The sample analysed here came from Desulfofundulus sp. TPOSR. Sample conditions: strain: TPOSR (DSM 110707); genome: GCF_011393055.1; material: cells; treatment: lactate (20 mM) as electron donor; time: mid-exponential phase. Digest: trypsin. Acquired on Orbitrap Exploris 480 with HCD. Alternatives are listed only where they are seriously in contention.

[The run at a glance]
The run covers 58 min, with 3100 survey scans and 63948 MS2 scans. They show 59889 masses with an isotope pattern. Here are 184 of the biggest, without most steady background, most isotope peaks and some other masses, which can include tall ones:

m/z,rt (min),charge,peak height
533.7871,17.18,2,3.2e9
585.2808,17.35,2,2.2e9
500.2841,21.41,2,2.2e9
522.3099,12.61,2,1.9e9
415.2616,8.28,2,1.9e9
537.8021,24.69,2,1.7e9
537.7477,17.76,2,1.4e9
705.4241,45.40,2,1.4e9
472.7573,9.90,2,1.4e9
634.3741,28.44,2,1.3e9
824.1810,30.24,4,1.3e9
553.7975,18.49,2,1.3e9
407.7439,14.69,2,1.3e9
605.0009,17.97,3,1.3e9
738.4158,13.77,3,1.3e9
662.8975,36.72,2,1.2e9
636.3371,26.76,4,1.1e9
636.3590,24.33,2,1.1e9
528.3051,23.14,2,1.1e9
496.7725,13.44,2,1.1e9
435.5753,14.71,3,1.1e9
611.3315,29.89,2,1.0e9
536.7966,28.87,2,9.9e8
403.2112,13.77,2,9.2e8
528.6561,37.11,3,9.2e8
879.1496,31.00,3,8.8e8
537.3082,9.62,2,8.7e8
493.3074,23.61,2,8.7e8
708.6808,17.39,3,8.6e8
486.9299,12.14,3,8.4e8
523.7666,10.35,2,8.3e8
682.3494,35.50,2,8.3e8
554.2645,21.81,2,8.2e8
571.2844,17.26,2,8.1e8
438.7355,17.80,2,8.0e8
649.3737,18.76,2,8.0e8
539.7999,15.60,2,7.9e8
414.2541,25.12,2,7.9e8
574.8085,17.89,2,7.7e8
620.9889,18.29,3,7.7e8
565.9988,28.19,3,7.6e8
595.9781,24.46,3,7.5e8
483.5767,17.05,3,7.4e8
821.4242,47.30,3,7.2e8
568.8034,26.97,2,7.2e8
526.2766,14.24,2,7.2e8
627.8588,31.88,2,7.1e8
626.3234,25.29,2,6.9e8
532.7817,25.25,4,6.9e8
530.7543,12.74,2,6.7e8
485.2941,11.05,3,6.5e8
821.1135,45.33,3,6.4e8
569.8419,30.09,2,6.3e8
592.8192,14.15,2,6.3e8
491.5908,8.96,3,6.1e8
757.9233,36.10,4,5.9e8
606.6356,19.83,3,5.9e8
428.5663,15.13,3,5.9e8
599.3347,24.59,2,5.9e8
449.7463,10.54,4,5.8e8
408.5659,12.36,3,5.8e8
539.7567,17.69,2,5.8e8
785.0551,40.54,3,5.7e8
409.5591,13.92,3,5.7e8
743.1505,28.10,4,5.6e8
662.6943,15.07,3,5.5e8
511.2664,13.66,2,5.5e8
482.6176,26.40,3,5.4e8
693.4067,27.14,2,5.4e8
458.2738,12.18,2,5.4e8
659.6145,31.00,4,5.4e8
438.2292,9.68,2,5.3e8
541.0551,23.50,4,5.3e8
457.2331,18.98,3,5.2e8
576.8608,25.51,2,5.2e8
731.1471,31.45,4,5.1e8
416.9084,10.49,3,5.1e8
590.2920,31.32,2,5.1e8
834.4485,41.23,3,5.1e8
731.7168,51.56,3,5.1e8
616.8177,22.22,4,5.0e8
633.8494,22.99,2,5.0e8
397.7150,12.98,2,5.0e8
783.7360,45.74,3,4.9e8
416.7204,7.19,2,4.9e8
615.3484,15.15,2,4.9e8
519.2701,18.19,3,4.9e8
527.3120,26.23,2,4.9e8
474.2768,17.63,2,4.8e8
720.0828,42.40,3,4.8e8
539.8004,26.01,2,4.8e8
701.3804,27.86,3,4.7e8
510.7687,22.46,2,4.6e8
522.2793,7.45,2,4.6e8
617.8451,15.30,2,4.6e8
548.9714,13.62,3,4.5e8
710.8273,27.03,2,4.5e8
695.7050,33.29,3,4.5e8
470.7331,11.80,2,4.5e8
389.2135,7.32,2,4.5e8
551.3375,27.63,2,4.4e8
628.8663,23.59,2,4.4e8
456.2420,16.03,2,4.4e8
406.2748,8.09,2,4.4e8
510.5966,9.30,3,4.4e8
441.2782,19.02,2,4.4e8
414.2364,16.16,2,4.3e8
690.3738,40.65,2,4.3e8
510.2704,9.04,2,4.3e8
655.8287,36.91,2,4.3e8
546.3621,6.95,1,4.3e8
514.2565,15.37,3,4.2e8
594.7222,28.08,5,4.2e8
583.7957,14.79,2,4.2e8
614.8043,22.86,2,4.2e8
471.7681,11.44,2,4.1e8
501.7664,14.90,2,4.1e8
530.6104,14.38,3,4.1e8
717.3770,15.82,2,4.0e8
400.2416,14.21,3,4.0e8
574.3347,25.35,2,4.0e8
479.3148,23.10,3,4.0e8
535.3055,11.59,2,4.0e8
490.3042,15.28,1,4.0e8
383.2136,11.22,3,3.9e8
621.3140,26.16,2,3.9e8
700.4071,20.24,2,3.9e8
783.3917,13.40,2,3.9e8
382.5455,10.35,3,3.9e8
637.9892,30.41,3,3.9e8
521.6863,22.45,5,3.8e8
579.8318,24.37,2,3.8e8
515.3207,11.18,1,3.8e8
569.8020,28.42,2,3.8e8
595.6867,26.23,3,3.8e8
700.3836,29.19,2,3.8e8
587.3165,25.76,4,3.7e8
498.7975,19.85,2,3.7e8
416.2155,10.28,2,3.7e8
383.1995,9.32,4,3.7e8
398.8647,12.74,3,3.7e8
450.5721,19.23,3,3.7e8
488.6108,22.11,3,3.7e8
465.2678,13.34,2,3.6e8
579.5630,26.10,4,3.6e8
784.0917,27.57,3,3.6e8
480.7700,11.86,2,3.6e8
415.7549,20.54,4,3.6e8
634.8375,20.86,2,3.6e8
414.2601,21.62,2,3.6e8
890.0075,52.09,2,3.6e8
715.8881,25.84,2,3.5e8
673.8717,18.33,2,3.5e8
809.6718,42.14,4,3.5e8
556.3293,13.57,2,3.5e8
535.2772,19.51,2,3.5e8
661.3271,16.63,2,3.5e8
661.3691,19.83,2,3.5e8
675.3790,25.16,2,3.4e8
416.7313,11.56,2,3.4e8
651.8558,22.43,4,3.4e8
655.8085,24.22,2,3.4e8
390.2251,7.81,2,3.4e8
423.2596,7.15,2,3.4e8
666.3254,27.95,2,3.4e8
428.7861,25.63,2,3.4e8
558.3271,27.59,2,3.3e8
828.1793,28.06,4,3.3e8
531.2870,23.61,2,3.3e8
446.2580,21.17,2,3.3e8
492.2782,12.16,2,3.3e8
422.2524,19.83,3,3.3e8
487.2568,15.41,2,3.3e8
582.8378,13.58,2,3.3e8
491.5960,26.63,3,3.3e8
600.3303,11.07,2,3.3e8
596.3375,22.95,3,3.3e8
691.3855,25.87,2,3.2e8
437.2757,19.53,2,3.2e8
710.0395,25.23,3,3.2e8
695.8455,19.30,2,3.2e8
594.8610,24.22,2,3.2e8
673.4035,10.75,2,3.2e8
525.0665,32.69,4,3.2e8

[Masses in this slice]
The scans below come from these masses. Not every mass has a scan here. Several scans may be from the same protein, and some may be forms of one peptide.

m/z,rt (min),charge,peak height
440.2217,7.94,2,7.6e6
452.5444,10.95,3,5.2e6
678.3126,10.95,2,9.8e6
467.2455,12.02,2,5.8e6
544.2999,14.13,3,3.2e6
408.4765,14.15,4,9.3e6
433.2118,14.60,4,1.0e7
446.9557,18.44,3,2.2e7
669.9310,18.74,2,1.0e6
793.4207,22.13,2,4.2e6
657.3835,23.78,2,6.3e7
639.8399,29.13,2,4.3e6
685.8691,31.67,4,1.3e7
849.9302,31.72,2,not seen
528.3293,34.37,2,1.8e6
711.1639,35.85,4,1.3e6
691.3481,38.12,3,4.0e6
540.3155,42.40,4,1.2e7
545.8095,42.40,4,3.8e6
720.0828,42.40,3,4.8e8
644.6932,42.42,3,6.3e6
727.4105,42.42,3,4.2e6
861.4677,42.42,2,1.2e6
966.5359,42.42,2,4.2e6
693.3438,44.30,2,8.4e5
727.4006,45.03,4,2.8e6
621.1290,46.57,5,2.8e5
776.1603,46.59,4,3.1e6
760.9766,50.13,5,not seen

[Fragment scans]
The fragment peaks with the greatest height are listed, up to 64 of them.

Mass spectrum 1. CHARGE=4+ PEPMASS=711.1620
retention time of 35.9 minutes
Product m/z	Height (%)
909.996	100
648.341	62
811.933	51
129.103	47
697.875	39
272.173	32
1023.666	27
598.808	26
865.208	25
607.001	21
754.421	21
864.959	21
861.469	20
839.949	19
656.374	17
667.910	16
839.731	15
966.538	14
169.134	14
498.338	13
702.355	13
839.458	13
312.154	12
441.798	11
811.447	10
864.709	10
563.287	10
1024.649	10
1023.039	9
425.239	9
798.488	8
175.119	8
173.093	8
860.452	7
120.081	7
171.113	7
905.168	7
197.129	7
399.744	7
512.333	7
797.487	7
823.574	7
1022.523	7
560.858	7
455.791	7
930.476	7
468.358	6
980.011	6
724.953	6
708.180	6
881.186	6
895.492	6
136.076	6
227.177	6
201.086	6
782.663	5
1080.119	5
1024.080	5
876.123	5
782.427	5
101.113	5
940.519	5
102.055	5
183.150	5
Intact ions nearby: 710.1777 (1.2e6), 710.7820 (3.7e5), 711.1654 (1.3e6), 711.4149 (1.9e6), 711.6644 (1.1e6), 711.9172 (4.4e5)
Call: AEKAGVKLLLPVDLVVAEAARPEAEPR 99%
From: Phosphoglycerate kinase (pgk, A0A1M6C497, Desulfofundulus thermosubterraneus)
Peaks accounted for:
m/z 102.055: imm(E)
m/z 169.134: internal PV-CO
m/z 171.113: internal VA
m/z 173.093: a2
m/z 175.119: y1
m/z 197.129: internal PV
m/z 201.086: b2
m/z 227.177: internal LL
m/z 272.173: y2
m/z 312.154: b3-NH3
m/z 425.239: internal LPVD
m/z 455.791: b9(2+)
m/z 468.358: internal KLLL
m/z 512.333: b10(2+)
m/z 560.858: b11(2+)
m/z 563.287: y10(2+)
m/z 598.808: y11(2+)
m/z 607.001: y17(3+)
m/z 648.341: y12(2+)
m/z 667.910: b13(2+)
m/z 697.875: y13(2+)
m/z 754.421: y14(2+)
m/z 797.487: b8
m/z 811.933: y15(2+)
m/z 861.469: y16(2+)
m/z 881.186: y25(3+)
m/z 909.996: y17(2+)
m/z 966.538: y18(2+)
m/z 1023.666: b10

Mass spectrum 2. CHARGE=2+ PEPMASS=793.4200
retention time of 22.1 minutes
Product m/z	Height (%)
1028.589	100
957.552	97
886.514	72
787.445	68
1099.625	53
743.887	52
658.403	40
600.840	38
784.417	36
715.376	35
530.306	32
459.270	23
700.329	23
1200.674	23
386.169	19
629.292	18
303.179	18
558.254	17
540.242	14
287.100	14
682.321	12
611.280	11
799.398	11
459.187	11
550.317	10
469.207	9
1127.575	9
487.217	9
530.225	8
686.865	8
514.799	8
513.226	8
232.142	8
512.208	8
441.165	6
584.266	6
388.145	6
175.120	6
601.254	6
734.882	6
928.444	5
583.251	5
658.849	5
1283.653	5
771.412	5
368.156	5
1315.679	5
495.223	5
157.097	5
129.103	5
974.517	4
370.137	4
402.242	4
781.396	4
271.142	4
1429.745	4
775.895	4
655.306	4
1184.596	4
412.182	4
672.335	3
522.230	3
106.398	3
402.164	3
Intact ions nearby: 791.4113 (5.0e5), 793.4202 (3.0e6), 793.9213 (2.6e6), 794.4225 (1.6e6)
Call: VGGGDTAAAVEKAGVAGR 99%
From: Phosphoglycerate kinase (pgk, A0A1M6C497, Desulfofundulus thermosubterraneus)
Peaks accounted for:
m/z 129.103: a2
m/z 157.097: b2
m/z 175.120: y1
m/z 232.142: y2
m/z 271.142: b4
m/z 287.100: internal GGGD
m/z 303.179: y3
m/z 368.156: b5-H2O
m/z 386.169: b5
m/z 459.270: y5
m/z 469.207: b6-H2O
m/z 487.217: b6
m/z 514.799: y11(2+)
m/z 530.306: y6
m/z 540.242: b7-H2O
m/z 550.317: y12(2+)
m/z 558.254: b7
m/z 600.840: y13(2+)
m/z 611.280: b8-H2O
m/z 629.292: b8
m/z 658.403: y7
m/z 672.335: a9
m/z 682.321: b9-H2O
m/z 686.865: y15(2+)
m/z 700.329: b9
m/z 715.376: y16(2+)
m/z 734.882: y17-H2O(2+)
m/z 743.887: y17(2+)
m/z 784.417: p-H2O(2+)
m/z 787.445: y8
m/z 799.398: b10
m/z 886.514: y9
m/z 928.444: b11
m/z 957.552: y10
m/z 1028.589: y11
m/z 1099.625: y12
m/z 1127.575: b13
m/z 1184.596: b14
m/z 1200.674: y13
m/z 1283.653: b15
m/z 1429.745: y16

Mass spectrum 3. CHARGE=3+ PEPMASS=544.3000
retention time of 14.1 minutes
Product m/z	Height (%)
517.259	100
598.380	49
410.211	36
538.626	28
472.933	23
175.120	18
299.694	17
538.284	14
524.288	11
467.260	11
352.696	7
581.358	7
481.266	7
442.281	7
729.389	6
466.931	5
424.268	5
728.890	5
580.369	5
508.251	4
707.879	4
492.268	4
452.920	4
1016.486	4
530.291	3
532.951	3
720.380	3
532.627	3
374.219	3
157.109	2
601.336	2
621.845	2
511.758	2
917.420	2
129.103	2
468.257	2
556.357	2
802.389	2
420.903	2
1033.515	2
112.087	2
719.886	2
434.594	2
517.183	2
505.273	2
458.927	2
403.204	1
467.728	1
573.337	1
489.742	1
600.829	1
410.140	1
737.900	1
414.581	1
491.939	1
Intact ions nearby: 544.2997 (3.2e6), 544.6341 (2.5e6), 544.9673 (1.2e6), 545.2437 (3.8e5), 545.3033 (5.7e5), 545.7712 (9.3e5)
Call: VDDRYRLDPVARR 90%
From: Phosphoglycerate kinase (pgk, A0A1M6C497, Desulfofundulus thermosubterraneus)
Peaks accounted for:
m/z 112.087: imm(R-NH3)
m/z 157.109: y1-H2O
m/z 175.120: y1
m/z 299.694: y5(2+)
m/z 403.204: b6(2+)
m/z 424.268: internal PVAR
m/z 434.594: y10(3+)
m/z 472.933: y11(3+)
m/z 508.251: b8-H2O(2+)
m/z 517.259: b8(2+)
m/z 538.626: p-NH3(3+)
m/z 573.337: y9(2+)
m/z 581.358: y5-NH3
m/z 598.380: y5
m/z 719.886: b12-H2O(2+)
m/z 720.380: b12-NH3(2+)
m/z 728.890: b12(2+)
m/z 729.389: b12(2+) isotope
m/z 1016.486: b8-NH3
m/z 1033.515: b8

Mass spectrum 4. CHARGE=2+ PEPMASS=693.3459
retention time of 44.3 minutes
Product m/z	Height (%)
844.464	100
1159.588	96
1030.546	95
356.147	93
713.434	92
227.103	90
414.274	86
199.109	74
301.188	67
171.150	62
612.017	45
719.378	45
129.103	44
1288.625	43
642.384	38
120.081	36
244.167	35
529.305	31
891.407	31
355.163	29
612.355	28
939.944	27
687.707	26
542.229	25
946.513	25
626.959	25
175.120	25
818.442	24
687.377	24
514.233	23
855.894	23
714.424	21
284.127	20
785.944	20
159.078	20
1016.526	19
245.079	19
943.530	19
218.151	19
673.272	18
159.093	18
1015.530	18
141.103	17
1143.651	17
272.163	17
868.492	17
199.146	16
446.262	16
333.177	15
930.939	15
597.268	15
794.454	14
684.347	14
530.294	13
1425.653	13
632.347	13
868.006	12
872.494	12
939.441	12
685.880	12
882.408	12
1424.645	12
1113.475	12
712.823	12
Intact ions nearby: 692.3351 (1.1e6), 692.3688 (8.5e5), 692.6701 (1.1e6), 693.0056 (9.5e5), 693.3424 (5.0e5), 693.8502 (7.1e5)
Call: PEEWMALDIGPK 99%
From: Phosphoglycerate kinase (pgk, A0A1M6C497, Desulfofundulus thermosubterraneus)
Peaks accounted for:
m/z 129.103: y1-H2O
m/z 159.093: imm(W)
m/z 199.109: a2
m/z 227.103: b2
m/z 244.167: y2
m/z 301.188: y3
m/z 356.147: b3
m/z 414.274: y4
m/z 514.233: a4
m/z 529.305: y5
m/z 542.229: b4
m/z 642.384: y6
m/z 673.272: b5
m/z 684.347: p-H2O(2+)
m/z 844.464: y8
m/z 1030.546: y9
m/z 1159.588: y10
m/z 1288.625: y11

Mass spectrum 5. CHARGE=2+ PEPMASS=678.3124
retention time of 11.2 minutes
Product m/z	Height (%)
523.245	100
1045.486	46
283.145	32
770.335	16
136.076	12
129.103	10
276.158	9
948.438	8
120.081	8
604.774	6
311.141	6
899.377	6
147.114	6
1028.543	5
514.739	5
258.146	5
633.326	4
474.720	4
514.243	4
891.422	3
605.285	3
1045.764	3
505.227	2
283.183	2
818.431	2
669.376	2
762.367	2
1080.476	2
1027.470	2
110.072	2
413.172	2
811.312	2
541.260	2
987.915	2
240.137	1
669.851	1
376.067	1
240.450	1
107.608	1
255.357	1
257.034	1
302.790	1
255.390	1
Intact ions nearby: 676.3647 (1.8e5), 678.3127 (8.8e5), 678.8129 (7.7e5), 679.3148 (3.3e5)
Call: FYPGEEKNDEK 99%
From: Phosphoglycerate kinase (pgk, A0A1M6C497, Desulfofundulus thermosubterraneus)
Peaks accounted for:
m/z 120.081: imm(F)
m/z 129.103: y1-H2O
m/z 136.076: imm(Y)
m/z 147.114: y1
m/z 258.146: y2-H2O
m/z 276.158: y2
m/z 283.145: a2
m/z 311.141: b2
m/z 413.172: internal PGEE
m/z 474.720: y8(2+)
m/z 505.227: y4
m/z 514.243: y9-H2O(2+)
m/z 514.739: y9-NH3(2+)
m/z 523.245: y9(2+)
m/z 604.774: y10(2+)
m/z 633.326: y5
m/z 762.367: y6
m/z 891.422: y7
m/z 948.438: y8
m/z 1027.470: y9-H2O
m/z 1045.486: y9
m/z 1080.476: b9

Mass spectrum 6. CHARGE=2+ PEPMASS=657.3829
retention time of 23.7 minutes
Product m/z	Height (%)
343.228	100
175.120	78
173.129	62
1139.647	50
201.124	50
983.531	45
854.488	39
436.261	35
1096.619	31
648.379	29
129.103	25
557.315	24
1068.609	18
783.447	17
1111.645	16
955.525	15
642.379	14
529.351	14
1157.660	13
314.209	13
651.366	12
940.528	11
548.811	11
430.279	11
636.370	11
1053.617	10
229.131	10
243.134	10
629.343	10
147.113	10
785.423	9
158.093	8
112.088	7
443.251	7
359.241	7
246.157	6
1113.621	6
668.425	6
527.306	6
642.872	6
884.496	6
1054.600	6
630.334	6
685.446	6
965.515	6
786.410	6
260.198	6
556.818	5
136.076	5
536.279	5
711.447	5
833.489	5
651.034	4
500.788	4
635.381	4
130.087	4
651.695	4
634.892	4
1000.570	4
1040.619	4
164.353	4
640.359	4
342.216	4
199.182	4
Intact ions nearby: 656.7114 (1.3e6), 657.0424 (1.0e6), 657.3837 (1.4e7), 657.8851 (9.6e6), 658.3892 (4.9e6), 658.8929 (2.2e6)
Call: SLLEADRVALAR 99%
From: Phosphoglycerate kinase (pgk, A0A1M6C497, Desulfofundulus thermosubterraneus)
Peaks accounted for:
m/z 112.088: imm(R-NH3)
m/z 158.093: y1-NH3
m/z 173.129: a2
m/z 175.120: y1
m/z 201.124: b2
m/z 229.131: y2-NH3
m/z 243.134: internal LE
m/z 246.157: y2
m/z 314.209: b3
m/z 342.216: y3-NH3
m/z 343.228: y6(2+)
m/z 359.241: y3
m/z 430.279: y4
m/z 436.261: y8(2+)
m/z 443.251: b4
m/z 529.351: y5
m/z 548.811: y10-NH3(2+)
m/z 648.379: p-H2O(2+)
m/z 668.425: y6-NH3
m/z 685.446: y6
m/z 783.447: y7-NH3
m/z 785.423: b7
m/z 854.488: y8-NH3
m/z 955.525: b9
m/z 983.531: y9-NH3
m/z 1040.619: a10
m/z 1068.609: b10
m/z 1096.619: y10-NH3
m/z 1111.645: a11
m/z 1139.647: b11

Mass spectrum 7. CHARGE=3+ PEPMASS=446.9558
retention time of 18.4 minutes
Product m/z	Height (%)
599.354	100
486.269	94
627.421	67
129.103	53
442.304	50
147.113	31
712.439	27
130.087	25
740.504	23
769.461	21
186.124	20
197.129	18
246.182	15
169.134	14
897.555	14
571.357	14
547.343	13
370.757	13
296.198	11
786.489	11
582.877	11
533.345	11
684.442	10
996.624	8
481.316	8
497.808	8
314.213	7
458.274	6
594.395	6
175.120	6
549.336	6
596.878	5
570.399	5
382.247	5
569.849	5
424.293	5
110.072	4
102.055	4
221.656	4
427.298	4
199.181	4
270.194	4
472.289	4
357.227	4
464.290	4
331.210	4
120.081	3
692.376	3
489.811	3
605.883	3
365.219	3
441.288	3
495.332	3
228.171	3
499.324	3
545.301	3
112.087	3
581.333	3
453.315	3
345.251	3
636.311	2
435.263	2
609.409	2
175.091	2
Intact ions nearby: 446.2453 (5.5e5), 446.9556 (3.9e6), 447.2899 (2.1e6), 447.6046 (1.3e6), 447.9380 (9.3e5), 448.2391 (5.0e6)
Call: RLSELLGKPVVK 99%
From: Phosphoglycerate kinase (pgk, A0A1M6C497, Desulfofundulus thermosubterraneus)
Peaks accounted for:
m/z 102.055: imm(E)
m/z 112.087: imm(R-NH3)
m/z 129.103: y1-H2O
m/z 130.087: y1-NH3
m/z 147.113: y1
m/z 169.134: internal PV-CO
m/z 186.124: internal GK
m/z 197.129: internal PV
m/z 221.656: y4(2+)
m/z 228.171: y2-H2O
m/z 246.182: y2
m/z 270.194: b2
m/z 296.198: internal PVV
m/z 314.213: y6(2+)
m/z 345.251: y3
m/z 357.227: b3
m/z 370.757: y7(2+)
m/z 382.247: internal GKPV
m/z 424.293: y4-H2O
m/z 427.298: y8(2+)
m/z 442.304: y4
m/z 458.274: a4
m/z 486.269: b4
m/z 497.808: b9(2+)
m/z 547.343: b10(2+)
m/z 570.399: y5
m/z 571.357: a5
m/z 582.877: y11-H2O(2+)
m/z 596.878: b11(2+)
m/z 599.354: b5
m/z 627.421: y6
m/z 684.442: a6
m/z 712.439: b6
m/z 740.504: y7
m/z 769.461: b7
m/z 897.555: b8

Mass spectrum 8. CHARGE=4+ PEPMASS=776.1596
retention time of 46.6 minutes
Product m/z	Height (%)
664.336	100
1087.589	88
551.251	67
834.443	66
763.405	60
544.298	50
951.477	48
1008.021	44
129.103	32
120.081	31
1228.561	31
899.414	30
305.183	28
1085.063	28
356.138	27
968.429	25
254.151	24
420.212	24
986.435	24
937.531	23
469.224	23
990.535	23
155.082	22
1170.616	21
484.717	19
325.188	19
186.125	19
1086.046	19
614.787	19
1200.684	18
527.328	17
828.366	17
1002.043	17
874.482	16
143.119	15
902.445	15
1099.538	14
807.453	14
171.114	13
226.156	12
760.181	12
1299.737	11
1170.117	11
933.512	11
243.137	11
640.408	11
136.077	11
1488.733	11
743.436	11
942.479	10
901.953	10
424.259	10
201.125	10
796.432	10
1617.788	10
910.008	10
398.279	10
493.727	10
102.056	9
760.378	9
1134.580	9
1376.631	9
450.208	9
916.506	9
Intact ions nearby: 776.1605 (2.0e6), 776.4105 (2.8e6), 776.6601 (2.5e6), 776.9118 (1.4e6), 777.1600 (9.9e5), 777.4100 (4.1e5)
Call: MSHISTGGGASLEFLEGKVLPGVAVLMDTGK 99%
From: Phosphoglycerate kinase (pgk, A0A1M6C497, Desulfofundulus thermosubterraneus)
Peaks accounted for:
m/z 102.056: imm(E)
m/z 120.081: imm(F)
m/z 129.103: y1-H2O
m/z 143.119: internal VA-CO
m/z 155.082: internal PG
m/z 171.114: internal VA
m/z 186.125: y2-H2O
m/z 201.125: internal IS
m/z 243.137: internal LE
m/z 254.151: internal PGV
m/z 305.183: y3
m/z 325.188: internal PGVA
m/z 356.138: b3
m/z 398.279: internal GKVL
m/z 420.212: y4
m/z 424.259: internal PGVAV
m/z 450.208: b10(2+)
m/z 469.224: b4
m/z 484.717: b11-H2O(2+)
m/z 493.727: b11(2+)
m/z 544.298: y11(2+)
m/z 551.251: y5
m/z 614.787: b13(2+)
m/z 664.336: y6
m/z 763.405: y7
m/z 807.453: y16(2+)
m/z 828.366: b9
m/z 834.443: y8
m/z 899.414: b10
m/z 901.953: b18(2+)
m/z 933.512: y9
m/z 937.531: y18(2+)
m/z 942.479: b19-H2O(2+)
m/z 951.477: b19(2+)
m/z 968.429: b11-H2O
m/z 986.435: b11
m/z 990.535: y10
m/z 1002.043: y19(2+)
m/z 1008.021: b20(2+)
m/z 1085.063: b22(2+)
m/z 1087.589: y11
m/z 1099.538: b12
m/z 1134.580: b23(2+)
m/z 1170.117: b24(2+)
m/z 1170.616: b24(2+) isotope
m/z 1200.684: y12
m/z 1228.561: b13
m/z 1299.737: y13
m/z 1488.733: b15
m/z 1617.788: b16

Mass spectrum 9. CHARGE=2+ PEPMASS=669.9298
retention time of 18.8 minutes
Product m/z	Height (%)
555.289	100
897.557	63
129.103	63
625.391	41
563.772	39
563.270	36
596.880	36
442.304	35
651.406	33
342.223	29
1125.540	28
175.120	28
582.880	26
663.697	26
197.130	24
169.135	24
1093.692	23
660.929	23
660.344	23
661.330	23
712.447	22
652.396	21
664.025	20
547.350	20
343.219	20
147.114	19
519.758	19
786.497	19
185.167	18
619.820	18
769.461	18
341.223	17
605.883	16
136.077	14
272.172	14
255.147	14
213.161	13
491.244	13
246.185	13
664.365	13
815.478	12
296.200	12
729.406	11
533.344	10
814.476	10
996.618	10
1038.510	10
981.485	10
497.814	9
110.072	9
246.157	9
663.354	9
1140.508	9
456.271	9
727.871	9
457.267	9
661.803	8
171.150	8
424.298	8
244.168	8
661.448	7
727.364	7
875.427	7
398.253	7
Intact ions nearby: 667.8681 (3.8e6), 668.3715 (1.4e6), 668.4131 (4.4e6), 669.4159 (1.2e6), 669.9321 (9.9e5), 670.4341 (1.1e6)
Same neutral mass as scan 7, at another charge and at about the same time. The peaks in common include scan 7's b7, b8, b9(2+), b10(2+), b11(2+), y1, y2 and y4.
Call: RLSELLGKPVVK 99%
From: Phosphoglycerate kinase (pgk, A0A1M6C497, Desulfofundulus thermosubterraneus)
Peaks accounted for:
m/z 129.103: y1-H2O
m/z 147.114: y1
m/z 246.185: y2
m/z 296.200: internal PVV
m/z 424.298: y4-H2O
m/z 442.304: y4
m/z 497.814: b9(2+)
m/z 547.350: b10(2+)
m/z 582.880: y11-H2O(2+)
m/z 596.880: b11(2+)
m/z 660.929: p-H2O(2+)
m/z 712.447: b6
m/z 769.461: b7
m/z 897.557: b8
m/z 1093.692: b10

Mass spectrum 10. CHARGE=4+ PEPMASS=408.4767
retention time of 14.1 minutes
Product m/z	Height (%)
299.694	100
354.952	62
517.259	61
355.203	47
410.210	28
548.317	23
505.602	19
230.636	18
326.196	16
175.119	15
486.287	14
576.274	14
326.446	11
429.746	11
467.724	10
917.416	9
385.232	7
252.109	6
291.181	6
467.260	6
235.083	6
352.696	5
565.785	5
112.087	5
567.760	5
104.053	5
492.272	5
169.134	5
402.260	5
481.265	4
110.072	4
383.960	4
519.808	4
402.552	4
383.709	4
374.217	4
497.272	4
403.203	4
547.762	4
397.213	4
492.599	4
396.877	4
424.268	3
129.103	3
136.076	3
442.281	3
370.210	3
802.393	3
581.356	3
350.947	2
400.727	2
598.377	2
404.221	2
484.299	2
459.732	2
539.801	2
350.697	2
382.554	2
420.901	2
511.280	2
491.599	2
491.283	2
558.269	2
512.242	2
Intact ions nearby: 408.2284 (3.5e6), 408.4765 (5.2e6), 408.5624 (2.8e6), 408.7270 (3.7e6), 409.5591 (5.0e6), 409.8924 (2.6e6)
Same neutral mass as scan 3, at another charge and at about the same time. Recurring here: scan 3's b6(2+), b8(2+), y1, y5 and y5(2+).
Call: VDDRYRLDPVARR 99%
From: Phosphoglycerate kinase (pgk, A0A1M6C497, Desulfofundulus thermosubterraneus)
Peaks accounted for:
m/z 112.087: imm(R-NH3)
m/z 136.076: imm(Y)
m/z 175.119: y1
m/z 291.181: y5-NH3(2+)
m/z 299.694: y5(2+)
m/z 326.196: y10(4+)
m/z 326.446: y10(4+) isotope
m/z 354.952: y11(4+)
m/z 355.203: y11(4+) isotope
m/z 382.554: y9(3+)
m/z 383.709: y12(4+)
m/z 383.960: y12(4+) isotope
m/z 385.232: y3-NH3
m/z 402.260: y3
m/z 403.203: b6(2+)
m/z 404.221: p-NH3(4+)
m/z 424.268: internal PVAR
m/z 484.299: y4-NH3
m/z 511.280: y12(3+)
m/z 517.259: b8(2+)
m/z 565.785: b9(2+)
m/z 581.356: y5-NH3
m/z 598.377: y5

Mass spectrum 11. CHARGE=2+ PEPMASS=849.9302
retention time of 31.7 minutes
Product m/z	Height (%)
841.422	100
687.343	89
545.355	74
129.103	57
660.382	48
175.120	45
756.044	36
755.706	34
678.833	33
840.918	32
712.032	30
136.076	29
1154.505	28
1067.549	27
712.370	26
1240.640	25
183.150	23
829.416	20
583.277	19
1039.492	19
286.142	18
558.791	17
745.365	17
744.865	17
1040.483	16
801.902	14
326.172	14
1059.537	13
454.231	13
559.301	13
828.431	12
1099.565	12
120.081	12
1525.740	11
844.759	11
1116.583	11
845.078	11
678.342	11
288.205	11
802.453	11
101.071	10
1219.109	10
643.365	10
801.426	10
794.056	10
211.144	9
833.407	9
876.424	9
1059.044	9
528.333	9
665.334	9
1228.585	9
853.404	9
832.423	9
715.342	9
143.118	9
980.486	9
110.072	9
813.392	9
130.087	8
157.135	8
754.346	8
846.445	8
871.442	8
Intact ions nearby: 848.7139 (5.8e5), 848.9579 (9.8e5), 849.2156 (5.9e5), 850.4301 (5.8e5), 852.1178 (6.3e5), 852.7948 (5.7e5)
Call: PLDQEGNVADDTRIR 99%
From: Phosphoglycerate kinase (pgk, A0A1M6C497, Desulfofundulus thermosubterraneus)
Peaks accounted for:
m/z 101.071: imm(Q)
m/z 175.120: y1
m/z 183.150: a2
m/z 211.144: b2
m/z 286.142: internal VAD
m/z 288.205: y2
m/z 326.172: b3
m/z 454.231: b4
m/z 528.333: y4-NH3
m/z 545.355: y4
m/z 558.791: y10(2+)
m/z 583.277: b5
m/z 643.365: y5-NH3
m/z 660.382: y5
m/z 678.342: y12-H2O(2+)
m/z 678.833: y12-NH3(2+)
m/z 687.343: y12(2+)
m/z 744.865: y13(2+)
m/z 745.365: y13(2+) isotope
m/z 754.346: b7
m/z 828.431: y7-H2O
m/z 829.416: y7-NH3
m/z 840.918: p-H2O(2+)
m/z 841.422: p-NH3(2+)
m/z 846.445: y7
m/z 853.404: b8
m/z 1039.492: b10
m/z 1099.565: y10-NH3
m/z 1116.583: y10
m/z 1154.505: b11
m/z 1228.585: y11-NH3

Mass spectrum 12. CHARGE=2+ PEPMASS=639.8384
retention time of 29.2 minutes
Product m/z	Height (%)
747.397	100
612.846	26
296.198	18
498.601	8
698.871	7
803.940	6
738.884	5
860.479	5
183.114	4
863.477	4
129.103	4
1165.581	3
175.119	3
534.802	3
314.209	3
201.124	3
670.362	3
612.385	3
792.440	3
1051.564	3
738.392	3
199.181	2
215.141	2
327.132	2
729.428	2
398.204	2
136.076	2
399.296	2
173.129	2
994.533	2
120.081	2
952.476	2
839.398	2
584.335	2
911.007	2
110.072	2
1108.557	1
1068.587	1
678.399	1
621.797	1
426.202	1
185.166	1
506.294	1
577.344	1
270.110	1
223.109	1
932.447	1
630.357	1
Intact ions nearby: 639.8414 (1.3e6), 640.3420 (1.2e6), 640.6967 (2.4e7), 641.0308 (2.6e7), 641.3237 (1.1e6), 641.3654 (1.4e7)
Call: IGGGMANTFLAAR 90%
From: Phosphoglycerate kinase (pgk, A0A1M6C497, Desulfofundulus thermosubterraneus)
Peaks accounted for:
m/z 120.081: imm(F)
m/z 175.119: y1
m/z 577.344: y5
m/z 678.399: y6
m/z 792.440: y7
m/z 863.477: y8
m/z 1108.557: y11
m/z 1165.581: y12

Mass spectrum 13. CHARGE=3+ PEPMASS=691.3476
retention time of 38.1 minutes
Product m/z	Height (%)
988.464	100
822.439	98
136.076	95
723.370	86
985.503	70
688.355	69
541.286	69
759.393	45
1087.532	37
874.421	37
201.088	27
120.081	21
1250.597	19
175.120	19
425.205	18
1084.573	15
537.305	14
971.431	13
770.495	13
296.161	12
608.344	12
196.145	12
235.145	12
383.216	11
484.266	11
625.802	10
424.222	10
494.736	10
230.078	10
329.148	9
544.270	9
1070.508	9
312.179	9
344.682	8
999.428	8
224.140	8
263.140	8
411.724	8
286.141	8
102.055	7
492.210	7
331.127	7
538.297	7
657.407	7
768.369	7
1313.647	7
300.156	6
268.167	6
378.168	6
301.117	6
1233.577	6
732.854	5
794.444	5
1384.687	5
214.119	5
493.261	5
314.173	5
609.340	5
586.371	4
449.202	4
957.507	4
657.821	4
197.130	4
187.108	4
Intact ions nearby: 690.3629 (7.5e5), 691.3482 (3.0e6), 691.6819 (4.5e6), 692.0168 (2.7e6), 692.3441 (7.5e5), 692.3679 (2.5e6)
Call: QLAELAD(-18.01)VYVNDAFGTAHR 50% or QLAE(-18.01)LADVYVNDAFGTAHR 20%
These differ only in where the modification sits.
From: Phosphoglycerate kinase (pgk, A0A1M6C497, Desulfofundulus thermosubterraneus), if the peptide is right
Peaks accounted for (top candidate):
m/z 102.055: imm(E)
m/z 120.081: imm(F)
m/z 136.076: imm(Y)
m/z 175.120: y1
m/z 201.088: internal AE
m/z 214.119: internal VN
m/z 224.140: b2-H2O
m/z 230.078: internal ND
m/z 235.145: internal VY-CO
m/z 263.140: internal VY
m/z 296.161: b3-NH3
m/z 301.117: internal NDA
m/z 312.179: y2
m/z 314.173: internal LAE
m/z 329.148: internal VND
m/z 344.682: y6(2+)
m/z 383.216: y3
m/z 424.222: b4-H2O
m/z 425.205: b4-NH3
m/z 484.266: y4
m/z 492.210: internal YVND
m/z 494.736: y9(2+)
m/z 537.305: b5-H2O
m/z 541.286: y5
m/z 544.270: y10(2+)
m/z 608.344: b6-H2O
m/z 625.802: y11(2+)
m/z 688.355: y6
m/z 723.370: b7
m/z 759.393: y7
m/z 794.444: a8
m/z 822.439: b8
m/z 874.421: y8
m/z 957.507: a9
m/z 971.431: y9-NH3
m/z 985.503: b9
m/z 988.464: y9
m/z 1070.508: y10-NH3
m/z 1084.573: b10
m/z 1087.532: y10
m/z 1233.577: y11-NH3
m/z 1250.597: y11
m/z 1313.647: b12
m/z 1384.687: b13

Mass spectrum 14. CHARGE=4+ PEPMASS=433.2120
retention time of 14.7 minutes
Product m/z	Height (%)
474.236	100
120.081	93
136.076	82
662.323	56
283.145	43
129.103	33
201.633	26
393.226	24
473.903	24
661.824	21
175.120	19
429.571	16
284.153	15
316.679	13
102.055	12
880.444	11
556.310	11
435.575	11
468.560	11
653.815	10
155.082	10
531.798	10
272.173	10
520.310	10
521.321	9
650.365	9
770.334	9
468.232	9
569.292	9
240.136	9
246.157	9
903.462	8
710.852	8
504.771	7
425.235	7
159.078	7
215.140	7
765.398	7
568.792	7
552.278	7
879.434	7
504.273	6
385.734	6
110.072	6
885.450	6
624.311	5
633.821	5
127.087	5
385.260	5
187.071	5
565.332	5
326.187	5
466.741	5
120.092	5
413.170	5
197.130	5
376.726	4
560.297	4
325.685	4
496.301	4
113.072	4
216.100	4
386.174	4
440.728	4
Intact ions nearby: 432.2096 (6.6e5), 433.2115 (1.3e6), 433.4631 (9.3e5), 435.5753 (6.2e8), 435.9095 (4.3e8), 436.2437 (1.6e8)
Against scan 5, this peptide measures about 374.21 Da heavier. Moved by the same mass, divided by the ion's charge: scan 5's y1 to 521.321 (y4 here), y2 to 650.365 (y5 here), y4 to 879.434 (y7 here), y8(2+) to 661.824 (y11(2+) here).
Call: FYPGEEKNDEKFAR 99%
From: Phosphoglycerate kinase (pgk, A0A1M6C497, Desulfofundulus thermosubterraneus)
Peaks accounted for:
m/z 102.055: imm(E)
m/z 120.081: imm(F)
m/z 127.087: internal PG-CO
m/z 136.076: imm(Y)
m/z 155.082: internal PG
m/z 159.078: internal GE-CO
m/z 175.120: y1
m/z 187.071: internal GE
m/z 246.157: y2
m/z 283.145: a2
m/z 316.679: y5-H2O(2+)
m/z 325.685: y5(2+)
m/z 393.226: y3
m/z 413.170: internal PGEE
m/z 473.903: y12(3+)
m/z 504.273: y8(2+)
m/z 504.771: y8(2+) isotope
m/z 521.321: y4
m/z 568.792: y9(2+)
m/z 569.292: y9(2+) isotope
m/z 624.311: y10-H2O(2+)
m/z 650.365: y5
m/z 661.824: y11(2+)
m/z 765.398: y6
m/z 879.434: y7

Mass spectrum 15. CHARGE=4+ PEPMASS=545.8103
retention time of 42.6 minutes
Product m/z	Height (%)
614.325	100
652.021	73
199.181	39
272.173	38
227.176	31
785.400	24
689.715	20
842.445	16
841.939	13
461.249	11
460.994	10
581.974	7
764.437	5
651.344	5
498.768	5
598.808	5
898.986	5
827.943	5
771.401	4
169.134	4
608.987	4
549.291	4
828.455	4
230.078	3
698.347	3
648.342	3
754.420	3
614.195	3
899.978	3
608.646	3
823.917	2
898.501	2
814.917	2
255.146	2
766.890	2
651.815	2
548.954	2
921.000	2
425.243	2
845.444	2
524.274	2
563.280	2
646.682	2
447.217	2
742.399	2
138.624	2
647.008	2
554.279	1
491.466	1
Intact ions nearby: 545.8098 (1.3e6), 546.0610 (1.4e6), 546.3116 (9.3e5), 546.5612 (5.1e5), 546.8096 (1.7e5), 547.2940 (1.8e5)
Compared with scan 1, the neutral mass is about 661.41 Da lighter. Recurring here: that scan's y2, y11(2+), y12(2+) and y14(2+).
Call: LLLPVDLVVAEAARPEAEPR + a sodium ion in place of a proton (+21.982 Da) (site open) 90%
From: Phosphoglycerate kinase (pgk, A0A1M6C497, Desulfofundulus thermosubterraneus)
Peaks accounted for:
m/z 199.181: a2
m/z 227.176: b2
m/z 255.146: y2-NH3
m/z 272.173: y2
m/z 460.994: y17(4+)
m/z 461.249: y17(4+) isotope
m/z 498.768: y9(2+)
m/z 548.954: y15(3+)
m/z 549.291: y15(3+) isotope
m/z 554.279: y10-H2O(2+)
m/z 581.974: y16(3+)
m/z 598.808: y11(2+)
m/z 614.325: y17(3+)
m/z 648.342: y12(2+)
m/z 652.021: y18(3+)
m/z 689.715: y19(3+)
m/z 698.347: y6
m/z 754.420: y14(2+)

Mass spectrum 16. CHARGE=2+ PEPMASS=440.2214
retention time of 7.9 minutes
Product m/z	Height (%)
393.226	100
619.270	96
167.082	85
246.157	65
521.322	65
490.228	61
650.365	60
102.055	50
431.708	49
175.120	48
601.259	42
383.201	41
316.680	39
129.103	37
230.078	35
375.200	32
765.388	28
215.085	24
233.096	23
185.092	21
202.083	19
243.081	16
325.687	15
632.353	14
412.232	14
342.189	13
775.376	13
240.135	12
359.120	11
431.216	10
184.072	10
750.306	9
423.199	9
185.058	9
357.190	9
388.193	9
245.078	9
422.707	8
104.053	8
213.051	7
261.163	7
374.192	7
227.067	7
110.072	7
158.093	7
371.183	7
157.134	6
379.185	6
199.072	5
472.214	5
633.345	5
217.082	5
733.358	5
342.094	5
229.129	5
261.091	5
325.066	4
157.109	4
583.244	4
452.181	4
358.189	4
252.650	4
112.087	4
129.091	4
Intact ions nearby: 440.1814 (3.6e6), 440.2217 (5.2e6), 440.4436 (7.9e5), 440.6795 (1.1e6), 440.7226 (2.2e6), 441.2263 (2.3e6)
Relative to scan 14, the neutral mass is about 850.39 Da lighter. Recurring here: that scan's y1, y2, y3, y4, y5, y5(2+) and y6.
Call: NDEKFAR 99%
From: Phosphoglycerate kinase (pgk, A0A1M6C497, Desulfofundulus thermosubterraneus)
Peaks accounted for:
m/z 102.055: imm(E)
m/z 112.087: imm(R-NH3)
m/z 157.109: y1-H2O
m/z 158.093: y1-NH3
m/z 175.120: y1
m/z 202.083: a2
m/z 213.051: b2-NH3
m/z 217.082: internal DE-CO
m/z 227.067: internal DE-H2O
m/z 229.129: y2-NH3
m/z 230.078: b2
m/z 245.078: internal DE
m/z 246.157: y2
m/z 252.650: y4-NH3(2+)
m/z 261.163: y4(2+)
m/z 316.680: y5-H2O(2+)
m/z 325.687: y5(2+)
m/z 342.094: b3-NH3
m/z 359.120: b3
m/z 374.192: y6-H2O(2+)
m/z 383.201: y6(2+)
m/z 393.226: y3
m/z 431.216: p-H2O(2+)
m/z 431.708: p-NH3(2+)
m/z 521.322: y4
m/z 632.353: y5-H2O
m/z 650.365: y5
m/z 765.388: y6

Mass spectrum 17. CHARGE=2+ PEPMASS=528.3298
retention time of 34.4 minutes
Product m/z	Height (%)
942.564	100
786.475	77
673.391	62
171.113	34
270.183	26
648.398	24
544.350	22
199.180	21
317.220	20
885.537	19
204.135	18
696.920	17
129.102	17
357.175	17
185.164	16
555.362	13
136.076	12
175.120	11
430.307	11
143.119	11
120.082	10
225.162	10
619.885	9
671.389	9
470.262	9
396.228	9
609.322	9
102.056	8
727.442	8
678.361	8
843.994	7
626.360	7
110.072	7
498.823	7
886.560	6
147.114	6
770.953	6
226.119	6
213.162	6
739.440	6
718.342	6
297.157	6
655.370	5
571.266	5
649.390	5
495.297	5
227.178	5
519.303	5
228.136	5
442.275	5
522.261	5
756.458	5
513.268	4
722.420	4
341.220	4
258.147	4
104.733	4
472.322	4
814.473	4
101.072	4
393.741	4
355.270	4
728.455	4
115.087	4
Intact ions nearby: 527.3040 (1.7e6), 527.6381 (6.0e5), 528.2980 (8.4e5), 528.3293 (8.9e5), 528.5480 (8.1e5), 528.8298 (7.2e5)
Call: IGVIENLLGK 99%
From: Phosphoglycerate kinase (pgk, A0A1M6C497, Desulfofundulus thermosubterraneus)
Peaks accounted for:
m/z 102.056: imm(E)
m/z 129.102: y1-H2O
m/z 143.119: a2
m/z 147.114: y1
m/z 171.113: b2
m/z 185.164: internal VI-CO
m/z 199.180: internal LL-CO
m/z 204.135: y2
m/z 213.162: internal VI
m/z 227.178: internal LL
m/z 228.136: internal NL
m/z 270.183: b3
m/z 317.220: y3
m/z 341.220: internal NLL
m/z 393.741: y7(2+)
m/z 430.307: y4
m/z 470.262: internal IENL
m/z 544.350: y5
m/z 609.322: b6-NH3
m/z 626.360: b6
m/z 673.391: y6
m/z 722.420: b7-NH3
m/z 739.440: b7
m/z 786.475: y7
m/z 885.537: y8
m/z 942.564: y9

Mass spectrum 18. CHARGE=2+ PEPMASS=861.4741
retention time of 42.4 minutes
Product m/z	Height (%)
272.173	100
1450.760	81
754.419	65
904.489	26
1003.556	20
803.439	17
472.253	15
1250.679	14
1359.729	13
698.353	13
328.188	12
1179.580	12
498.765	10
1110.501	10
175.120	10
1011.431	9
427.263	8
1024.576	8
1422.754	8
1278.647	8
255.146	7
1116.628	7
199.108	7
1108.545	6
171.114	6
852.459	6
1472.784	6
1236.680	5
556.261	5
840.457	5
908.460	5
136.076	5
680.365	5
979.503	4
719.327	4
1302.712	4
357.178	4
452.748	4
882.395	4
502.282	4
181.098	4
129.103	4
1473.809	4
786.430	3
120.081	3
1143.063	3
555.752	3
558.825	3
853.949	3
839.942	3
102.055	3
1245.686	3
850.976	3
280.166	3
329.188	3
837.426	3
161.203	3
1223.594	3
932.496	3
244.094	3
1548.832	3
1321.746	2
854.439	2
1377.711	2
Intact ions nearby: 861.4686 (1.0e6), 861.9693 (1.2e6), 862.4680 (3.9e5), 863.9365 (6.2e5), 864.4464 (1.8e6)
Compared with scan 1, the neutral mass is about 1119.69 Da lighter. Shared peaks include that scan's y1, y2 and y14(2+).
Call: VDLVVAEAARPEAEPR 90%
From: Phosphoglycerate kinase (pgk, A0A1M6C497, Desulfofundulus thermosubterraneus)
Peaks accounted for:
m/z 102.055: imm(E)
m/z 171.114: internal VA
m/z 175.120: y1
m/z 255.146: y2-NH3
m/z 272.173: y2
m/z 328.188: b3
m/z 472.253: y4
m/z 498.765: y9(2+)
m/z 698.353: y6
m/z 754.419: y14(2+)
m/z 837.426: y7-NH3
m/z 852.459: p-H2O(2+)
m/z 908.460: y8-NH3
m/z 979.503: y9-NH3
m/z 1024.576: b10
m/z 1108.545: y10-NH3
m/z 1179.580: y11-NH3
m/z 1250.679: b12
m/z 1278.647: y12-NH3
m/z 1377.711: y13-NH3
m/z 1450.760: b14

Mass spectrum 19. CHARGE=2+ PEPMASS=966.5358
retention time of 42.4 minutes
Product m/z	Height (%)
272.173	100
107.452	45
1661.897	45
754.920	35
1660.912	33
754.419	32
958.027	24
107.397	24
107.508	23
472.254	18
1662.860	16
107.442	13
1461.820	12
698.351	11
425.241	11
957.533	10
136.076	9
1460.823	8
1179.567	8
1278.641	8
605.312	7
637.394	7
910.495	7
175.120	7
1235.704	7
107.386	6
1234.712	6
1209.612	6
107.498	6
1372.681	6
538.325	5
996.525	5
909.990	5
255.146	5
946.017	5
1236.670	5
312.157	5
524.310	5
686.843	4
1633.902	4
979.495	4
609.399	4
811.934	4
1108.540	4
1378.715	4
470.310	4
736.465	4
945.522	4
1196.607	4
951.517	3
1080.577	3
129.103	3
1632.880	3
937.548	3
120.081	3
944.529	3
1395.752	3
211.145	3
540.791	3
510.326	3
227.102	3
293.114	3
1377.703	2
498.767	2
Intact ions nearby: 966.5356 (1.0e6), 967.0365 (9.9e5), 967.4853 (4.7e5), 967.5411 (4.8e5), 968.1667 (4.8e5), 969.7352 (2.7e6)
Against scan 18, the neutral mass is about 210.12 Da heavier. The two peak together, so the shorter may have broken off the longer in the ion source. The peaks in common include scan 18's y1, y2, y4, y6, y9(2+) and y14(2+). Shifted by that mass: that scan's b3 to 538.325 (b5 here), b10 to 1234.712 (b12 here), b12 to 1460.823 (b14 here), b14 to 1660.912 (b16 here).
Call: LPVDLVVAEAARPEAEPR 99%
From: Phosphoglycerate kinase (pgk, A0A1M6C497, Desulfofundulus thermosubterraneus)
Peaks accounted for:
m/z 175.120: y1
m/z 211.145: b2
m/z 227.102: internal PE
m/z 255.146: y2-NH3
m/z 272.173: y2
m/z 312.157: internal PVD
m/z 425.241: b4
m/z 472.254: y4
m/z 498.767: y9(2+)
m/z 524.310: internal PVDLV
m/z 538.325: b5
m/z 609.399: a6
m/z 637.394: b6
m/z 698.351: y6
m/z 736.465: b7
m/z 754.419: y14(2+)
m/z 754.920: y14(2+) isotope
m/z 811.934: y15(2+)
m/z 909.990: y17(2+)
m/z 910.495: y17(2+) isotope
m/z 957.533: p-H2O(2+)
m/z 958.027: p-NH3(2+)
m/z 979.495: y9-NH3
m/z 996.525: y9
m/z 1108.540: y10-NH3
m/z 1196.607: y11
m/z 1234.712: b12
m/z 1278.641: y12-NH3
m/z 1460.823: b14
m/z 1461.820: b14 isotope
m/z 1660.912: b16

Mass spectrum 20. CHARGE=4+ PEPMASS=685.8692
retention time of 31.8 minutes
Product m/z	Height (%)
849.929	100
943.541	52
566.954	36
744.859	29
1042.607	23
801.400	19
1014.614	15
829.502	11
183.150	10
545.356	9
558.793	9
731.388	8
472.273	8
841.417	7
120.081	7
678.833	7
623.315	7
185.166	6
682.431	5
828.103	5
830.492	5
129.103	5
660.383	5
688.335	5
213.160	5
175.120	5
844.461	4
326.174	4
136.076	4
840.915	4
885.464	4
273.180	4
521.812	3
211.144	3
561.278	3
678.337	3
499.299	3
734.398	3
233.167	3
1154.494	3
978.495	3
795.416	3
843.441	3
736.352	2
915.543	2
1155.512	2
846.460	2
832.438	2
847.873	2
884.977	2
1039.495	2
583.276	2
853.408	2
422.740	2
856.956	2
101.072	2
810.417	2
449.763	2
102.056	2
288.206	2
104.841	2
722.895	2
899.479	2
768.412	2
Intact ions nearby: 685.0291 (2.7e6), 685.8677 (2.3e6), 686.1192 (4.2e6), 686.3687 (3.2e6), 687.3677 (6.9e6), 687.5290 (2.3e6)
Compared with scan 11, the neutral mass is about 1041.60 Da heavier. The peaks in common include that scan's y1, y2, y4, y5, y7, y10(2+) and y13(2+).
Call: VLVRVDFNVPLDQEGNVADDTRIR 99%
From: Phosphoglycerate kinase (pgk, A0A1M6C497, Desulfofundulus thermosubterraneus)
Peaks accounted for:
m/z 101.072: imm(Q)
m/z 102.056: imm(E)
m/z 120.081: imm(F)
m/z 175.120: y1
m/z 183.150: internal PL-CO
m/z 185.166: a2
m/z 211.144: internal PL
m/z 213.160: b2
m/z 273.180: y4(2+)
m/z 288.206: y2
m/z 326.174: internal PLD
m/z 472.273: b8(2+)
m/z 521.812: b9(2+)
m/z 545.356: y4
m/z 558.793: y10(2+)
m/z 566.954: y15(3+)
m/z 583.276: internal PLDQE
m/z 623.315: y11(2+)
m/z 660.383: y5
m/z 678.337: y12-H2O(2+)
m/z 678.833: y12-NH3(2+)
m/z 682.431: b6
m/z 736.352: y13-NH3(2+)
m/z 744.859: y13(2+)
m/z 801.400: y14(2+)
m/z 810.417: y21(3+)
m/z 829.502: b7
m/z 832.438: b15-H2O(2+)
m/z 840.915: y15-H2O(2+)
m/z 841.417: y15-NH3(2+)
m/z 843.441: y22(3+)
m/z 846.460: y7
m/z 849.929: y15(2+)
m/z 915.543: a8
m/z 943.541: b8
m/z 1014.614: a9
m/z 1042.607: b9

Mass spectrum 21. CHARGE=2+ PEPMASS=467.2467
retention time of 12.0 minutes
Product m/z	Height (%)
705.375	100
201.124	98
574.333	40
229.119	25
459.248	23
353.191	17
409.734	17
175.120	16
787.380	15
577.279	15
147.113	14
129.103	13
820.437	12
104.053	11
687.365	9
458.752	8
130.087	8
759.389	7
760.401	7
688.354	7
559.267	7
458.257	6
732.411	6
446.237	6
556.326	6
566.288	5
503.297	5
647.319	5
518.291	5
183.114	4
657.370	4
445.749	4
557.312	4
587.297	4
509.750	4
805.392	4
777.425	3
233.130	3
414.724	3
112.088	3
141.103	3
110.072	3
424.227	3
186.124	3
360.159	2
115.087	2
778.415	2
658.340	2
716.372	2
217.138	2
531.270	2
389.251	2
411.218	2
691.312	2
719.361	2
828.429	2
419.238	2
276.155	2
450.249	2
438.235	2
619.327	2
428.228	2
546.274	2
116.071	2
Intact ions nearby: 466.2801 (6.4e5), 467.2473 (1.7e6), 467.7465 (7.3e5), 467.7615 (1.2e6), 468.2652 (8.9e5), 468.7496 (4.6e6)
Call: DLMARAEK 99%
From: Phosphoglycerate kinase (pgk, A0A1M6C497, Desulfofundulus thermosubterraneus)
Peaks accounted for:
m/z 104.053: imm(M)
m/z 112.088: imm(R-NH3)
m/z 129.103: y1-H2O
m/z 130.087: y1-NH3
m/z 147.113: y1
m/z 201.124: a2
m/z 229.119: b2
m/z 276.155: y2
m/z 353.191: y6(2+)
m/z 360.159: b3
m/z 409.734: y7(2+)
m/z 428.228: internal ARAE
m/z 503.297: y4
m/z 556.326: y5-H2O
m/z 557.312: y5-NH3
m/z 574.333: y5
m/z 587.297: b5
m/z 658.340: b6
m/z 687.365: y6-H2O
m/z 688.354: y6-NH3
m/z 705.375: y6
m/z 759.389: a7
m/z 787.380: b7

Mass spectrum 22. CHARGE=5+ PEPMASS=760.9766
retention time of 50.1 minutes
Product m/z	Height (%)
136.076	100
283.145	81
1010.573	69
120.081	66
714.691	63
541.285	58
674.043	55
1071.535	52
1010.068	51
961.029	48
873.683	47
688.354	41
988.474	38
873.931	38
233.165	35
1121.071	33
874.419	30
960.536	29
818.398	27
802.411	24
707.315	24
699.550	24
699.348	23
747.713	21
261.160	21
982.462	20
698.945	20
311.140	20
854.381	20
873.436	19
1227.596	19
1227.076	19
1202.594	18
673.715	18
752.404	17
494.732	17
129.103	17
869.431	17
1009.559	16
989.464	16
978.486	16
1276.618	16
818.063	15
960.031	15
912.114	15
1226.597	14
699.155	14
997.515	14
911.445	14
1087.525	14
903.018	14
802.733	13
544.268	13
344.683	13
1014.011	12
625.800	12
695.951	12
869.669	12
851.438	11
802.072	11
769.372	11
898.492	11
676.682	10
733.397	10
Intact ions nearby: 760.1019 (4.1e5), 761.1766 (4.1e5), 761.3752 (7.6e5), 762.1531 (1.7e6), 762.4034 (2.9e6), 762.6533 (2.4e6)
Call: FYPGEEKNDEKFARQLAELADVYVNDAFGTAHR 90%
From: Phosphoglycerate kinase (pgk, A0A1M6C497, Desulfofundulus thermosubterraneus)
Peaks accounted for:
m/z 120.081: imm(F)
m/z 136.076: imm(Y)
m/z 283.145: a2
m/z 311.140: b2
m/z 344.683: y6(2+)
m/z 494.732: y9(2+)
m/z 541.285: y5
m/z 544.268: y10(2+)
m/z 625.800: y11(2+)
m/z 688.354: y6
m/z 698.945: y31(5+)
m/z 818.063: b21(3+)
m/z 818.398: b21(3+) isotope
m/z 874.419: y8
m/z 1087.525: y10
m/z 1226.597: b21(2+)

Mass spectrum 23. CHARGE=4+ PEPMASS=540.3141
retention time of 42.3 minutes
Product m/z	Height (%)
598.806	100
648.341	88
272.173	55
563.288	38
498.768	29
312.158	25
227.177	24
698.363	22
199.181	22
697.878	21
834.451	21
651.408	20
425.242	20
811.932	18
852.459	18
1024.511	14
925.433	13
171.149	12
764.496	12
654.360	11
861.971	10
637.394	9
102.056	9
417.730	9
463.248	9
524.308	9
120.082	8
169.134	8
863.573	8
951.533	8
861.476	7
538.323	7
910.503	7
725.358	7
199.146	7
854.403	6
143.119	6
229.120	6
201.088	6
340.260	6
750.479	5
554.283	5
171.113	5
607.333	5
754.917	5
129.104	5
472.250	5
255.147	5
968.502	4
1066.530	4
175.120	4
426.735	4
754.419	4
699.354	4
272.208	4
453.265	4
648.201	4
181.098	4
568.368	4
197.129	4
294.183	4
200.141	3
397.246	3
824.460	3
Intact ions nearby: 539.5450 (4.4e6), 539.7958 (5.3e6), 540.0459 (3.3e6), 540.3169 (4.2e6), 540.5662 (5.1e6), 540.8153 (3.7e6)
Against scan 15, the neutral mass is about 21.98 Da lighter. Shared peaks include scan 15's b2, y2, y9(2+), y11(2+), y12(2+) and y14(2+).
Call: LLLPVDLVVAEAARPEAEPR 99%
From: Phosphoglycerate kinase (pgk, A0A1M6C497, Desulfofundulus thermosubterraneus)
Peaks accounted for:
m/z 102.056: imm(E)
m/z 143.119: internal VA-CO
m/z 169.134: internal PV-CO
m/z 171.113: internal VA
m/z 171.149: internal VV-CO
m/z 175.120: y1
m/z 197.129: internal PV
m/z 199.146: internal VV
m/z 199.181: a2
m/z 201.088: internal AE
m/z 227.177: b2
m/z 229.120: internal DL
m/z 255.147: y2-NH3
m/z 272.173: y2
m/z 312.158: internal PVD
m/z 340.260: b3
m/z 425.242: internal LPVD
m/z 463.248: y8(2+)
m/z 472.250: y4
m/z 498.768: y9(2+)
m/z 524.308: internal PVDLV
m/z 554.283: y10-H2O(2+)
m/z 563.288: y10(2+)
m/z 598.806: y11(2+)
m/z 648.341: y12(2+)
m/z 651.408: b6
m/z 697.878: y13(2+)
m/z 754.419: y14(2+)
m/z 754.917: y14(2+) isotope
m/z 764.496: b7
m/z 811.932: y15(2+)
m/z 852.459: y16-H2O(2+)
m/z 861.476: y16(2+)
m/z 861.971: y16(2+) isotope
m/z 863.573: b8

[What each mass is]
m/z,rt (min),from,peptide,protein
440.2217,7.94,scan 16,NDEKFAR,pgk
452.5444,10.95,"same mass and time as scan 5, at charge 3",FYPGEEKNDEK,pgk
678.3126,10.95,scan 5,FYPGEEKNDEK,pgk
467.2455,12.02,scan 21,DLMARAEK,pgk
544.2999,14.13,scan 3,VDDRYRLDPVARR,pgk
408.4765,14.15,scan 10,VDDRYRLDPVARR,pgk
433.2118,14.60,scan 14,FYPGEEKNDEKFAR,pgk
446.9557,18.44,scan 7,RLSELLGKPVVK,pgk
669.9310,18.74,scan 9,RLSELLGKPVVK,pgk
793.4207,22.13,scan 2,VGGGDTAAAVEKAGVAGR,pgk
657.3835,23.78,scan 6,SLLEADRVALAR,pgk
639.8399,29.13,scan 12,IGGGMANTFLAAR,pgk
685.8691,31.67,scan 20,VLVRVDFNVPLDQEGNVADDTRIR,pgk
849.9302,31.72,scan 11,PLDQEGNVADDTRIR,pgk
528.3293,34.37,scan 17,IGVIENLLGK,pgk
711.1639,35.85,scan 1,AEKAGVKLLLPVDLVVAEAARPEAEPR,pgk
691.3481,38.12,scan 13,QLAELAD(-18.01)VYVNDAFGTAHR (uncertain),"pgk, if the peptide is right"
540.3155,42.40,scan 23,LLLPVDLVVAEAARPEAEPR,pgk
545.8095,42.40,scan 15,"LLLPVDLVVAEAARPEAEPR, carrying a sodium ion in place of a proton (+21.982 Da) at an undetermined site",pgk
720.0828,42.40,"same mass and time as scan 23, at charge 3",LLLPVDLVVAEAARPEAEPR,pgk
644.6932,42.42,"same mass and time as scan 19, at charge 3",LPVDLVVAEAARPEAEPR,pgk
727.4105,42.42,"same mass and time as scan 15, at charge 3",LLLPVDLVVAEAARPEAEPR + a sodium ion in place of a proton (+21.982 Da) (site open),pgk
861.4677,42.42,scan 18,VDLVVAEAARPEAEPR,pgk
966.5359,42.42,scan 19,LPVDLVVAEAARPEAEPR,pgk
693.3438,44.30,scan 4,PEEWMALDIGPK,pgk
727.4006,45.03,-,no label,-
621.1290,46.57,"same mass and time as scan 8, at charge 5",MSHISTGGGASLEFLEGKVLPGVAVLMDTGK,pgk
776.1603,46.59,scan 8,MSHISTGGGASLEFLEGKVLPGVAVLMDTGK,pgk
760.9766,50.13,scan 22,FYPGEEKNDEKFARQLAELADVYVNDAFGTAHR,pgk

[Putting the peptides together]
- Scans 1, 2, 3, 4, 5, 6, 7, 8, 9, 10, 11, 12, 14, 15, 16, 17, 18, 19, 20, 21, 22 and 23: 19 peptides of Phosphoglycerate kinase (pgk, A0A1M6C497, Desulfofundulus thermosubterraneus). These scans cover residues 15-38, 67-90, 119-151, 202-211, 217-229, 236-279, 287-298 and 347-395 of its 395 residues. Scan 13 may belong here too.